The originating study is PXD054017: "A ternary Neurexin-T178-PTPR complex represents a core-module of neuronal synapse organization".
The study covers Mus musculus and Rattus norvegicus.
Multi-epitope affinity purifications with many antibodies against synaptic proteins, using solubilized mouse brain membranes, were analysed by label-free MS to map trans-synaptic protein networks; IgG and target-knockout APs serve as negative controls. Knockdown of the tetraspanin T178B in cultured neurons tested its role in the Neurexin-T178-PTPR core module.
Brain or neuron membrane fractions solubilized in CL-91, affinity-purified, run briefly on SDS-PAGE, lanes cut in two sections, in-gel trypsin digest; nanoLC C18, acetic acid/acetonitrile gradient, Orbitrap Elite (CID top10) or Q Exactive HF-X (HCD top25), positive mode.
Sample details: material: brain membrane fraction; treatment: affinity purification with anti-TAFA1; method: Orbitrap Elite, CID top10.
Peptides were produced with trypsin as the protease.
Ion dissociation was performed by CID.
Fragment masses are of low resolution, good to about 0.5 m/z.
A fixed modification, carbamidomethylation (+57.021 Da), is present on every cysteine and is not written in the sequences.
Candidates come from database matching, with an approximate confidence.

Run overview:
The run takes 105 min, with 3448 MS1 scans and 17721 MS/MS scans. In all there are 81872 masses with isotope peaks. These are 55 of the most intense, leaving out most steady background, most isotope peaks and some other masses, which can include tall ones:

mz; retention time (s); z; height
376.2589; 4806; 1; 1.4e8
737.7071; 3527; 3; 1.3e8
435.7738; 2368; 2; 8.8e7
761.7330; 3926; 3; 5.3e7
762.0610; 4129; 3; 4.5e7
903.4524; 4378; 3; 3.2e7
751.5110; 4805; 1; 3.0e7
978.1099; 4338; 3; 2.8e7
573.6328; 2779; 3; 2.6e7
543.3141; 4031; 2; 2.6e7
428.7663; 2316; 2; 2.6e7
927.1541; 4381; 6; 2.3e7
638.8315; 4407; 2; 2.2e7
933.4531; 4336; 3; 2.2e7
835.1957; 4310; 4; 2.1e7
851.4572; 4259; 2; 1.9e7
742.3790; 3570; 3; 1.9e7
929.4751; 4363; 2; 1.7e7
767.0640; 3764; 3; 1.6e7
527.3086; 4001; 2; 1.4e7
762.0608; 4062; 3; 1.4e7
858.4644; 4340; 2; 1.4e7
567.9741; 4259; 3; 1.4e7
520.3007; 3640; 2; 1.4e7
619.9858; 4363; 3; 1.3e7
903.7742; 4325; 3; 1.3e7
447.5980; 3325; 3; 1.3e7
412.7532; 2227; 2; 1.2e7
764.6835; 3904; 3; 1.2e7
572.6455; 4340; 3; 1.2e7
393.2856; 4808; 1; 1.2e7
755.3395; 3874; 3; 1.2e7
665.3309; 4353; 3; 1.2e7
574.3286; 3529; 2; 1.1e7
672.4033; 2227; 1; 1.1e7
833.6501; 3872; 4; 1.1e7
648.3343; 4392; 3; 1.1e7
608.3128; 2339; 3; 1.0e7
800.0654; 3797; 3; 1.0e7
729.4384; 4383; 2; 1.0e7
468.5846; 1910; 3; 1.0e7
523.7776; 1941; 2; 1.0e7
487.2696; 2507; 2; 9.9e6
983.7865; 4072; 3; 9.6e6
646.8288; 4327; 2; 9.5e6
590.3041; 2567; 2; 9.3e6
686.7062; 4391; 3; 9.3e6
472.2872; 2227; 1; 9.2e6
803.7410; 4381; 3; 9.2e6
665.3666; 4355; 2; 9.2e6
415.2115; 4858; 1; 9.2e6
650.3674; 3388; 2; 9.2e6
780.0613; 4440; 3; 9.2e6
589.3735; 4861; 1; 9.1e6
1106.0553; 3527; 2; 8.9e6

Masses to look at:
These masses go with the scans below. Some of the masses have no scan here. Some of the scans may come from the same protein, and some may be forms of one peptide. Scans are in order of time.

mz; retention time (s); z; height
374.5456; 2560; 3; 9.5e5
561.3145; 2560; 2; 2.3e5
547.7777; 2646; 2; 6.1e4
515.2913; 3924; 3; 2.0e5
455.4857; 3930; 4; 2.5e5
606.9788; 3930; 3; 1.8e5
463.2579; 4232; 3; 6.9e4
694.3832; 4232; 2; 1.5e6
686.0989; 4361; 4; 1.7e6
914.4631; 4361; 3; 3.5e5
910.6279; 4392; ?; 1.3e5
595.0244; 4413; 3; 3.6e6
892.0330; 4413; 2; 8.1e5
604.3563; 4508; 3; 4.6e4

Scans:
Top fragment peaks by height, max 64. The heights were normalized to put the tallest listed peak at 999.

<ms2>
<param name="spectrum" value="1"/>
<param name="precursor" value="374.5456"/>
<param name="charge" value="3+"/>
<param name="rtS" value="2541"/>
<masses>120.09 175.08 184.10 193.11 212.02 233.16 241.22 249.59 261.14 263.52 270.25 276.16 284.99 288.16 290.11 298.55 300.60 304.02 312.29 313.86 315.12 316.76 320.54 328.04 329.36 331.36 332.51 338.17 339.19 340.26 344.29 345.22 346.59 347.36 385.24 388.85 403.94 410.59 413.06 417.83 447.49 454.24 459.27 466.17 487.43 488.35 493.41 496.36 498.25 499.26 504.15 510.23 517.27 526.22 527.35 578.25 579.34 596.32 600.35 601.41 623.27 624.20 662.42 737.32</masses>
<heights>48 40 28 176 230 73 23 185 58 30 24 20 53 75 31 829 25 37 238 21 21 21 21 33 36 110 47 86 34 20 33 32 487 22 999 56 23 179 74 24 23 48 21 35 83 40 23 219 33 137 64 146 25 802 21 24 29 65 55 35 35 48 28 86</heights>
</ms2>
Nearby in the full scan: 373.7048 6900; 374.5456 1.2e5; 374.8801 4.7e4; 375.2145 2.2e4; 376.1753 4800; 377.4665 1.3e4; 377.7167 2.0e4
Interpreted peaks:
| m/z | ion |
|---|---|
| 175.08 | y(1) +R |
| 288.16 | y(2) +L |
| 385.24 | y(3) +P |
| 193.11 | y(3)++ |
| 499.26 | y(4) +N |
| 596.32 | y(5) +P |
| 298.55 | y(5)++ |
| 413.06 | b(3) +FHQ |
| 526.22 | b(4) +I |
| 623.27 | b(5) +P |
| 312.29 | b(5)++ |
| 737.32 | b(6) +N |
| 527.35 | b(4) 13C |
Top candidate: FHQIPNPLR [0.99]
Protein: Voltage-gated inwardly rectifying potassium channel KCNH7 (Kcnh7, Q9ER47) (or a close relative)

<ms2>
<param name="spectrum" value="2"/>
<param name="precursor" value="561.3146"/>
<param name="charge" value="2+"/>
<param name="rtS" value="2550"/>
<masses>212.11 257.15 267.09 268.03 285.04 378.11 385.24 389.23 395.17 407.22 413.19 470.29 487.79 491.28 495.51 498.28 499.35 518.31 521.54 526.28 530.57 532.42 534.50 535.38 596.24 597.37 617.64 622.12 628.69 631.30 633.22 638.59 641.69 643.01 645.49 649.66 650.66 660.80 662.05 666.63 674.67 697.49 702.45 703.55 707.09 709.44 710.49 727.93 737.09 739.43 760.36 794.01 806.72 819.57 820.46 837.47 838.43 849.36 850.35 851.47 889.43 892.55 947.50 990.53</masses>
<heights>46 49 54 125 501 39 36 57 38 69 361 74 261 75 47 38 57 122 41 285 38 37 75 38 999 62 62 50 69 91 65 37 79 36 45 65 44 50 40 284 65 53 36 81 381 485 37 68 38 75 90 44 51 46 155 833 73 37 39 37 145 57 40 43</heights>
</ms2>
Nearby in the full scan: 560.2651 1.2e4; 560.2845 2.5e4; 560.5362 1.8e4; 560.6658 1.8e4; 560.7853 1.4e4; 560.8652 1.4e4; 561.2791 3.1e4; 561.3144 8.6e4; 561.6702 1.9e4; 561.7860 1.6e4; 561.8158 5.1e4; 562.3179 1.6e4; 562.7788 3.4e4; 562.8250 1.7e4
Same neutral mass as scan 1, at another charge and at about the same time. Shared peaks include scan 1's b(3), b(4), y(4) and y(5).
Interpreted peaks:
| m/z | ion |
|---|---|
| 499.35 | y(4) |
| 596.24 | y(5) +P |
| 709.44 | y(6) +I |
| 837.47 | y(7) +Q |
| 487.79 | y(8)++ +H |
| 285.04 | b(2) +FH |
| 413.19 | b(3) +Q |
| 526.28 | b(4) +I |
| 947.50 | b(8) |
| 820.46 | y(7)-NH3 |
| 267.09 | b(2)-H2O |
| 395.17 | b(3)-H2O |
| 257.15 | a(2) |
| 498.28 | a(4) |
| 597.37 | y(5) 13C |
| 710.49 | y(6) 13C |
| 838.43 | y(7) 13C |
Top candidate: FHQIPNPLR [0.99]
Protein: Voltage-gated inwardly rectifying potassium channel KCNH7 (Kcnh7, Q9ER47) (or a close relative)

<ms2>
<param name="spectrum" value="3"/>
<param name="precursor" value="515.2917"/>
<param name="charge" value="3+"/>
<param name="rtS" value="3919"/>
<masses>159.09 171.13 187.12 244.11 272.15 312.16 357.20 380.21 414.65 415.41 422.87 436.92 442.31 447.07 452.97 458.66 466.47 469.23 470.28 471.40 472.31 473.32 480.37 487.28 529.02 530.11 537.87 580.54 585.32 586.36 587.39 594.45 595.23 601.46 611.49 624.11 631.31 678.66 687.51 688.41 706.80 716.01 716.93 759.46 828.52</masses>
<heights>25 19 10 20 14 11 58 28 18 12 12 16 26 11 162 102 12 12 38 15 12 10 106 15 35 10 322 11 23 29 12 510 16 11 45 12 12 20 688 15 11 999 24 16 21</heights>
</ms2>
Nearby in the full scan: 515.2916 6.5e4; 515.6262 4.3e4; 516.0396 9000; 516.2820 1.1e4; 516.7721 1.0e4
Interpreted peaks:
| m/z | ion |
|---|---|
| 380.21 | y(7)++ |
| 480.37 | y(9)++ +SL |
| 537.87 | y(10)++ +D |
| 594.45 | y(11)++ +L |
| 687.51 | y(12)++ +W |
| 458.66 | y(12)+++ |
| 716.01 | y(13)++ +G |
| 357.20 | b(3) +IGW |
| 470.28 | b(4) +L |
| 585.32 | b(5) +D |
| 529.02 | y(10)-H2O++ |
| 442.31 | a(4) |
| 452.97 | y(12)-H2O+++ or y(12)-NH3+++ |
| 159.09 | imm(W) |
| 471.40 | b(4) 13C |
Top candidate: IGWLDSLGTQIGKR [0.99]
Protein: Voltage-gated inwardly rectifying potassium channel KCNH7 (Kcnh7, Q9ER47)

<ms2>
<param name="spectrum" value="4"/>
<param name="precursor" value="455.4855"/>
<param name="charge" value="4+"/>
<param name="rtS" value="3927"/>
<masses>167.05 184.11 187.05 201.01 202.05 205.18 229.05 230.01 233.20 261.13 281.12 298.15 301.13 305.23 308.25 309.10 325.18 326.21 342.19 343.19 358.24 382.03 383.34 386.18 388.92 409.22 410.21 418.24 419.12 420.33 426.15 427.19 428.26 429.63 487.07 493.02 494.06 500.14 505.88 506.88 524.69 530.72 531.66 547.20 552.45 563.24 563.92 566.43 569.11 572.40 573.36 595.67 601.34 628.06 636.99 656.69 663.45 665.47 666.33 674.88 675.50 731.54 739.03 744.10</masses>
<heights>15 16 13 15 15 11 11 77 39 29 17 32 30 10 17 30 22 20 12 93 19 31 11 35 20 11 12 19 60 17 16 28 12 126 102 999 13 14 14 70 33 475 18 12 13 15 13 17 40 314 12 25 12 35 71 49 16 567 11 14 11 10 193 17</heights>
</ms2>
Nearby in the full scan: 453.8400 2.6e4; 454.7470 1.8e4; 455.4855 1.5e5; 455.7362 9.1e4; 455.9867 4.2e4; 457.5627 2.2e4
Interpreted peaks:
| m/z | ion |
|---|---|
| 301.13 | y(3) +PGK |
| 388.92 | y(7)++ |
| 572.40 | y(10)++ +MVH |
| 636.99 | y(11)++ +E |
| 665.47 | y(12)++ +G |
| 739.03 | y(13)++ +F |
| 493.02 | y(13)+++ |
| 530.72 | y(14)+++ +I |
| 230.01 | b(2) +ND |
| 343.19 | b(3) +I |
| 487.07 | y(13)-H2O+++ |
| 325.18 | b(3)-H2O |
Top candidate: NDIFGEMVHLYAKPGK [0.99]
Protein: Voltage-gated inwardly rectifying potassium channel KCNH7 (Kcnh7, Q9ER47)

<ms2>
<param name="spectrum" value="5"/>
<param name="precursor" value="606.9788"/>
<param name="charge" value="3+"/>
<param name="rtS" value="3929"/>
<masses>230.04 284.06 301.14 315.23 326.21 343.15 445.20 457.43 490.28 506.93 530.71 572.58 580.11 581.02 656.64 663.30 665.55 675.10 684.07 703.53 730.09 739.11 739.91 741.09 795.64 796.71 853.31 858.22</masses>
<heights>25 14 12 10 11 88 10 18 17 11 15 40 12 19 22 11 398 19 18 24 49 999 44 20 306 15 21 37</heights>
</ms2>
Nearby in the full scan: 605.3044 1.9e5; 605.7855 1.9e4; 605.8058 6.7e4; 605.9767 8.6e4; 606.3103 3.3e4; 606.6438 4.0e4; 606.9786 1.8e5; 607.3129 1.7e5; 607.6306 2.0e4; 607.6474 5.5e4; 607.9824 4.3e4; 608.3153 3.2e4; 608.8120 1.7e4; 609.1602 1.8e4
Same neutral mass as scan 4, at another charge and at about the same time. Recurring here: that scan's b(2), b(3), y(10)++, y(12)++ and y(13)++.
Interpreted peaks:
| m/z | ion |
|---|---|
| 572.58 | y(10)++ |
| 665.55 | y(12)++ +GE |
| 739.11 | y(13)++ +F |
| 795.64 | y(14)++ +I |
| 230.04 | b(2) +ND |
| 343.15 | b(3) +I |
| 730.09 | y(13)-H2O++ |
Top candidate: NDIFGEMVHLYAKPGK [0.99]
Protein: Voltage-gated inwardly rectifying potassium channel KCNH7 (Kcnh7, Q9ER47)

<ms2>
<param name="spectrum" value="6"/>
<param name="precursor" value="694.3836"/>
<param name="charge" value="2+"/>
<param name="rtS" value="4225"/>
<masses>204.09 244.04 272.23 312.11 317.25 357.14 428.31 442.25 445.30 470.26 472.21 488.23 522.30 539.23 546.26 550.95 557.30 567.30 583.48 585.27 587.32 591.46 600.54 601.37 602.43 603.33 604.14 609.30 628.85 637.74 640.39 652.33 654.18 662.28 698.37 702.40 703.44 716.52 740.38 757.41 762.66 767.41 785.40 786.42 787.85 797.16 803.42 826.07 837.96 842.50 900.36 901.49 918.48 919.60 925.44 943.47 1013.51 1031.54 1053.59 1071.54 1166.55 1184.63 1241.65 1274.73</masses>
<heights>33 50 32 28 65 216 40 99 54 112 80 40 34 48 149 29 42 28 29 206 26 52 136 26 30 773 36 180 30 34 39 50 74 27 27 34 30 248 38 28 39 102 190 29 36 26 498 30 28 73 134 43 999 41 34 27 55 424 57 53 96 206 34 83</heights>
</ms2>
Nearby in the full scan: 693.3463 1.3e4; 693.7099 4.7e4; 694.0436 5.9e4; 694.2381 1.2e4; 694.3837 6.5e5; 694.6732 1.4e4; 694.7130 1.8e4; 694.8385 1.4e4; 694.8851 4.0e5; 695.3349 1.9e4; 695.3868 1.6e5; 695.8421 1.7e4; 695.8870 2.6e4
Compared with scan 3, the neutral mass is about 156.10 Da lighter. Recurring here: that scan's b(3), b(4) and b(5). Moved by the same mass, divided by the ion's charge: scan 3's y(12)++ to 609.30 (y(11)++ here).
Interpreted peaks:
| m/z | ion |
|---|---|
| 204.09 | y(2) +GK |
| 317.25 | y(3) +I |
| 445.30 | y(4) +Q |
| 546.26 | y(5) +T |
| 603.33 | y(6) +G |
| 716.52 | y(7) +L |
| 803.42 | y(8) +S |
| 918.48 | y(9) +D |
| 1031.54 | y(10) +L |
| 609.30 | y(11)++ +W |
| 1274.73 | y(12) +G |
| 357.14 | b(3) +IGW |
| 470.26 | b(4) +L |
| 585.27 | b(5) +D |
| 785.40 | b(7) +SL |
| 842.50 | b(8) +G |
| 943.47 | b(9) +T |
| 1071.54 | b(10) +Q |
| 1184.63 | b(11) +I |
| 1241.65 | b(12) +G |
| 428.31 | y(4)-NH3 |
| 698.37 | y(7)-H2O |
| 1013.51 | y(10)-H2O |
| 600.54 | y(11)-H2O++ |
| 567.30 | b(5)-H2O |
| 767.41 | b(7)-H2O |
| 925.44 | b(9)-H2O |
| 1053.59 | b(10)-H2O |
| 1166.55 | b(11)-H2O |
| 442.25 | a(4) |
| 557.30 | a(5) |
| 757.41 | a(7) |
| 604.14 | y(6) 13C |
| 919.60 | y(9) 13C |
Top candidate: IGWLDSLGTQIGK [0.99]
Protein: Voltage-gated inwardly rectifying potassium channel KCNH7 (Kcnh7, Q9ER47)

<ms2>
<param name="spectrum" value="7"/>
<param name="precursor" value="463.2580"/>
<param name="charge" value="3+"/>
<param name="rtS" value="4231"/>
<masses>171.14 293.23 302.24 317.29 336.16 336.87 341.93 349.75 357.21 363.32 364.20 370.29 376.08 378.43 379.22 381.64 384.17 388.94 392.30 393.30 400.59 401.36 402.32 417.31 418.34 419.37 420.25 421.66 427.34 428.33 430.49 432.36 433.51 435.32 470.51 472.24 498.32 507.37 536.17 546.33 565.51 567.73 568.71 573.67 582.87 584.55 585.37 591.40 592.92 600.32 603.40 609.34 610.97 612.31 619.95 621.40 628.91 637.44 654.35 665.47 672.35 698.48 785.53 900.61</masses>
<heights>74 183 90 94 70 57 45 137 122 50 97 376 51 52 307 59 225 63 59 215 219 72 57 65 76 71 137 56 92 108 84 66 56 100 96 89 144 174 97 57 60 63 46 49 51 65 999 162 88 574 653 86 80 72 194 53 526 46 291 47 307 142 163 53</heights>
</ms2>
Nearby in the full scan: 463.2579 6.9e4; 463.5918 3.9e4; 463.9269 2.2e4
The same neutral mass as scan 6, at another charge and at about the same time. Recurring here: that scan's b(3), b(5), y(3), y(5), y(6) and y(11)++.
Interpreted peaks:
| m/z | ion |
|---|---|
| 317.29 | y(3) +IGK |
| 546.33 | y(5) +TQ |
| 603.40 | y(6) +G |
| 302.24 | y(6)++ |
| 609.34 | y(11)++ |
| 171.14 | b(2) +IG |
| 357.21 | b(3) +W |
| 585.37 | b(5) +LD |
| 672.35 | b(6) +S |
| 336.87 | b(6)++ |
| 472.24 | b(9)++ +LGT |
| 592.92 | b(11)++ +QI |
| 621.40 | b(12)++ +G |
| 427.34 | y(4)-H2O |
| 428.33 | y(4)-NH3 |
| 698.48 | y(7)-H2O |
| 349.75 | y(7)-H2O++ |
| 507.37 | y(10)-H2O++ |
| 600.32 | y(11)-H2O++ |
| 628.91 | y(12)-H2O++ |
| 654.35 | b(6)-H2O |
| 293.23 | y(6)-H2O++ or b(5)++ |
| 393.30 | b(7)++ or y(8)-H2O++ |
| 785.53 | b(7) or y(8)-H2O |
Top candidate: IGWLDSLGTQIGK [0.99]
Protein: Voltage-gated inwardly rectifying potassium channel KCNH7 (Kcnh7, Q9ER47)

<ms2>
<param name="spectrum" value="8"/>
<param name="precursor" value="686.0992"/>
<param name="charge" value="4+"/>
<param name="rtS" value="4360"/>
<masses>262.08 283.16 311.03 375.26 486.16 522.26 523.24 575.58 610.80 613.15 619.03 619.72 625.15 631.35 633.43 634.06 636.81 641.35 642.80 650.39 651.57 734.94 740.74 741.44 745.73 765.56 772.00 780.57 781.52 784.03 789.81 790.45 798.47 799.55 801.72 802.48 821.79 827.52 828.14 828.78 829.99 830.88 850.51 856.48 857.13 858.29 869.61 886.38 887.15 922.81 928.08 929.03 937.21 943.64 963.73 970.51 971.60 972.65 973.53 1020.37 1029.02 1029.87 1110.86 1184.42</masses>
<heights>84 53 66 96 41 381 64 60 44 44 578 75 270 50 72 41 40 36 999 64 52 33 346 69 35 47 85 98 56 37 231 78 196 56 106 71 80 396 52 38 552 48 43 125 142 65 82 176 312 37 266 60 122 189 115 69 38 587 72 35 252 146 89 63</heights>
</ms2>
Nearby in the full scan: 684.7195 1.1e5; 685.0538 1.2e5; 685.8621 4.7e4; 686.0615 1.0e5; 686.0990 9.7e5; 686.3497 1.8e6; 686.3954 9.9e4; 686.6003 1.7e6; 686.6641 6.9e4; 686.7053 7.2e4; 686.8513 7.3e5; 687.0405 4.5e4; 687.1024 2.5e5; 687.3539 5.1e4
Interpreted peaks:
| m/z | ion |
|---|---|
| 262.08 | y(2) +SR |
| 375.26 | y(3) +L |
| 522.26 | y(4) +F |
| 798.47 | y(6) +LY |
| 869.61 | y(7) +A |
| 970.51 | y(8) +T |
| 801.72 | y(22)+++ |
| 780.57 | b(15)++ |
| 829.99 | b(16)++ +V |
| 886.38 | b(17)++ +L |
| 937.21 | b(18)++ +T |
| 625.15 | b(18)+++ |
| 972.65 | b(19)++ +A |
| 1029.02 | b(20)++ +L |
| 1110.86 | b(21)++ +Y |
| 740.74 | b(21)+++ |
| 789.81 | b(22)+++ +F |
| 827.52 | b(23)+++ +L |
| 856.48 | b(24)+++ +S |
| 928.08 | b(18)-H2O++ |
| 963.73 | b(19)-H2O++ |
| 523.24 | y(4) 13C |
| 799.55 | y(6) 13C |
| 971.60 | y(8) 13C |
Top candidate: TTHAPPGDTLVHCGDVLTALYFLSR [0.99]
Protein: Voltage-gated inwardly rectifying potassium channel KCNH7 (Kcnh7, Q9ER47)

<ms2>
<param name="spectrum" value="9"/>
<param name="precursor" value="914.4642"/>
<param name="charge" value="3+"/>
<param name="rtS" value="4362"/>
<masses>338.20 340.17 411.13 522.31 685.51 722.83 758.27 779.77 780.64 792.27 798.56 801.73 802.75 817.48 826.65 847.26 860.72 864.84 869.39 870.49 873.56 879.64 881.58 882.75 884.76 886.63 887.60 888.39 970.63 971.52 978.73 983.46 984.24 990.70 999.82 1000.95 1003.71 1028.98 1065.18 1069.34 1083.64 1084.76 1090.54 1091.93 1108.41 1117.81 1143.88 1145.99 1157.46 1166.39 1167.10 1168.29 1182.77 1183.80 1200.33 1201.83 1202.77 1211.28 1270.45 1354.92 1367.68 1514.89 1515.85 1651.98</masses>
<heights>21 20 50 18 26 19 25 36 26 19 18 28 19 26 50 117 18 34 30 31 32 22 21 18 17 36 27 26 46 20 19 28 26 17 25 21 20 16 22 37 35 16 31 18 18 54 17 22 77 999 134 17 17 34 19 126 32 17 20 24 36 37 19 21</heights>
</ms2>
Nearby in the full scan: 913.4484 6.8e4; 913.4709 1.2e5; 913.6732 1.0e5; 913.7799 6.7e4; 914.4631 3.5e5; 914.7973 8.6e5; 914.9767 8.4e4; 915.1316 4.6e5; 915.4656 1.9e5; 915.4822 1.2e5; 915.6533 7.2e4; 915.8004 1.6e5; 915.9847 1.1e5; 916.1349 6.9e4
The same neutral mass as scan 8, at another charge and at about the same time. The peaks in common include scan 8's b(17)++, y(7) and y(8).
Interpreted peaks:
| m/z | ion |
|---|---|
| 869.39 | y(7) |
| 970.63 | y(8) +T |
| 1083.64 | y(9) +L |
| 1354.92 | y(12) +GDV |
| 1514.89 | y(13) +C |
| 1651.98 | y(14) +H |
| 826.65 | y(14)++ |
| 1069.34 | y(19)++ |
| 1117.81 | y(20)++ +P |
| 1166.39 | y(21)++ +P |
| 1201.83 | y(22)++ +A |
| 1270.45 | y(23)++ +H |
| 847.26 | y(23)+++ |
| 411.13 | b(4) |
| 1090.54 | b(11) |
| 886.63 | b(17)++ |
| 817.48 | y(14)-H2O++ |
| 971.52 | y(8) 13C |
| 1084.76 | y(9) 13C |
| 1515.85 | y(13) 13C |
Top candidate: TTHAPPGDTLVHCGDVLTALYFLSR [0.99]
Protein: Voltage-gated inwardly rectifying potassium channel KCNH7 (Kcnh7, Q9ER47)

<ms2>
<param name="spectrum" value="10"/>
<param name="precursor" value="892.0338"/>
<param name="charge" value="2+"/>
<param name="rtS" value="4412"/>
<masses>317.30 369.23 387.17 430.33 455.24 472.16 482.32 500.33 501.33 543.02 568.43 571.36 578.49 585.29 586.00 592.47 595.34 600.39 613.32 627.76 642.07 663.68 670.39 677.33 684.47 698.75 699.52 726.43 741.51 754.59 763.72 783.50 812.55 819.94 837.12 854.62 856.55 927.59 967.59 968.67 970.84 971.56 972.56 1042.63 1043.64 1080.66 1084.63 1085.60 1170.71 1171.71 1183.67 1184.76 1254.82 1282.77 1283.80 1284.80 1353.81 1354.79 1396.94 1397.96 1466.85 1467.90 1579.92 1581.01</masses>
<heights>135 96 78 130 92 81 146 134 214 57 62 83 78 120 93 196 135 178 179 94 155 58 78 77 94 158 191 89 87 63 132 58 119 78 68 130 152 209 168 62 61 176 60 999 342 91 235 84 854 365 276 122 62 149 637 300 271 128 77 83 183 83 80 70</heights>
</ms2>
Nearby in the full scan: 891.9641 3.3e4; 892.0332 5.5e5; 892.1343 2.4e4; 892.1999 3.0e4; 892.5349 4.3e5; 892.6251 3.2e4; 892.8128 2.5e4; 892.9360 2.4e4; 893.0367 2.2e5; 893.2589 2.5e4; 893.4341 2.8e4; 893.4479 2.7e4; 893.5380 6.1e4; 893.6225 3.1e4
Interpreted peaks:
| m/z | ion |
|---|---|
| 317.30 | y(3) +LGK |
| 430.33 | y(4) +I |
| 501.33 | y(5) +A |
| 600.39 | y(6) +V |
| 699.52 | y(7) +V |
| 812.55 | y(8) +I |
| 927.59 | y(9) +D |
| 1042.63 | y(10) +D |
| 1170.71 | y(11) +K |
| 586.00 | y(11)++ |
| 1283.80 | y(12) +L |
| 1396.94 | y(13) +I |
| 763.72 | y(14)++ +E |
| 819.94 | y(15)++ +I |
| 387.17 | b(4) |
| 500.33 | b(5) +I |
| 613.32 | b(6) +L |
| 741.51 | b(7) +K |
| 856.55 | b(8) +D |
| 971.56 | b(9) +D |
| 1084.63 | b(10) +I |
| 543.02 | b(10)++ |
| 1183.67 | b(11) +V |
| 592.47 | b(11)++ |
| 1282.77 | b(12) +V |
| 642.07 | b(12)++ |
| 1353.81 | b(13) +A |
| 677.33 | b(13)++ |
| 1466.85 | b(14) +I |
| 1579.92 | b(15) +L |
| 754.59 | y(14)-H2O++ |
| 369.23 | b(4)-H2O |
| 482.32 | b(5)-H2O |
| 595.34 | b(6)-H2O |
| 585.29 | a(6) |
| 1254.82 | a(12) |
| 972.56 | b(9) 13C |
| 1043.64 | y(10) 13C |
| 1085.60 | b(10) 13C |
| 1171.71 | y(11) 13C |
| 1184.76 | b(11) 13C |
| 1284.80 | y(12) 13C |
| 1354.79 | b(13) 13C |
| 1397.96 | y(13) 13C |
| 1467.90 | b(14) 13C |
| 1581.01 | b(15) 13C |
Top candidate: GSIEILKDDIVVAILGK [0.99]
Protein: Voltage-gated inwardly rectifying potassium channel KCNH7 (Kcnh7, Q9ER47)

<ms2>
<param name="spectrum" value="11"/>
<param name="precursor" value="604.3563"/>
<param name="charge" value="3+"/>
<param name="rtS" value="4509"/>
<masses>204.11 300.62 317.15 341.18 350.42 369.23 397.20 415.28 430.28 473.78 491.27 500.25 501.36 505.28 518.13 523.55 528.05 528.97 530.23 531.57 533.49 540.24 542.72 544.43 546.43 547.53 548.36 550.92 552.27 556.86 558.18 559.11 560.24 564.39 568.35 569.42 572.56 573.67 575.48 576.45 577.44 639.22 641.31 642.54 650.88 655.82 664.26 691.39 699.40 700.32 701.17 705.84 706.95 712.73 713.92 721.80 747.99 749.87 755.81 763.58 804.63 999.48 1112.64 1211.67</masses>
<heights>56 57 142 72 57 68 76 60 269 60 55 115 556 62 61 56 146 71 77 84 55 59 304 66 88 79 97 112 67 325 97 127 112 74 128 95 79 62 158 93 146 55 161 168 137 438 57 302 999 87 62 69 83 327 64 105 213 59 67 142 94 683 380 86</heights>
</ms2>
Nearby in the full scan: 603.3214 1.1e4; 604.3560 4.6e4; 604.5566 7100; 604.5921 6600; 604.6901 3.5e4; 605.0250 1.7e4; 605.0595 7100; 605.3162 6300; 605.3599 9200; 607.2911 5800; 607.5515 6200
Compared with scan 10, this peptide measures about 27.99 Da heavier. Shared peaks include scan 10's y(3), y(4), y(5), y(7) and y(14)++. Moved by the same mass, divided by the ion's charge: that scan's b(4) to 415.28, b(6) to 641.31, b(9) to 999.48, b(10) to 1112.64, b(10)++ to 556.86.
Interpreted peaks:
| m/z | ion |
|---|---|
| 204.11 | y(2) +GK |
| 317.15 | y(3) +L |
| 430.28 | y(4) +I |
| 501.36 | y(5) +A |
| 300.62 | y(6)++ +V |
| 699.40 | y(7) +V |
| 350.42 | y(7)++ |
| 642.54 | y(12)++ |
| 763.58 | y(14)++ +EI |
| 415.28 | b(4) |
| 641.31 | b(6) +IL |
| 999.48 | b(9) +KDD |
| 1112.64 | b(10) +I |
| 556.86 | b(10)++ |
| 1211.67 | b(11) +V |
| 655.82 | b(12)++ +V |
| 691.39 | b(13)++ +A |
| 747.99 | b(14)++ +I |
| 804.63 | b(15)++ +L |
| 397.20 | b(4)-H2O |
| 491.27 | b(9)-H2O++ |
| 500.25 | b(9)++ or a(5) |
| 700.32 | y(7) 13C |
Top candidate: [Formyl]-GSIEILKDDIVVAILGK [0.85]
Protein: Voltage-gated inwardly rectifying potassium channel KCNH7 (Kcnh7, Q9ER47)

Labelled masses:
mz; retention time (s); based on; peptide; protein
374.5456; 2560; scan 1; FHQIPNPLR; Kcnh7 (or a close relative)
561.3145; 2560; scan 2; FHQIPNPLR; Kcnh7 (or a close relative)
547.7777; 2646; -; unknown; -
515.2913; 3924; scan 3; IGWLDSLGTQIGKR; Kcnh7
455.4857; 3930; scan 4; NDIFGEMVHLYAKPGK; Kcnh7
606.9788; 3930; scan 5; NDIFGEMVHLYAKPGK; Kcnh7
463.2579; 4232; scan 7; IGWLDSLGTQIGK; Kcnh7
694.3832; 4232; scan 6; IGWLDSLGTQIGK; Kcnh7
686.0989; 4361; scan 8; TTHAPPGDTLVHCGDVLTALYFLSR; Kcnh7
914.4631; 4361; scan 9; TTHAPPGDTLVHCGDVLTALYFLSR; Kcnh7
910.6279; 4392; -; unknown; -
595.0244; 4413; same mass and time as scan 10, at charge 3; GSIEILKDDIVVAILGK; Kcnh7
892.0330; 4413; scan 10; GSIEILKDDIVVAILGK; Kcnh7
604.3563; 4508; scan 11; [Formyl]-GSIEILKDDIVVAILGK; Kcnh7

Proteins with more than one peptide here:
- Scans 1, 2, 3, 4, 5, 6, 7, 8, 9, 10 and 11: 6 peptides of Voltage-gated inwardly rectifying potassium channel KCNH7 (Kcnh7, Q9ER47). These scans cover residues 585-598, 689-697 and 763-820 of its 1195 residues. 1 of the peptides could also come from a close relative.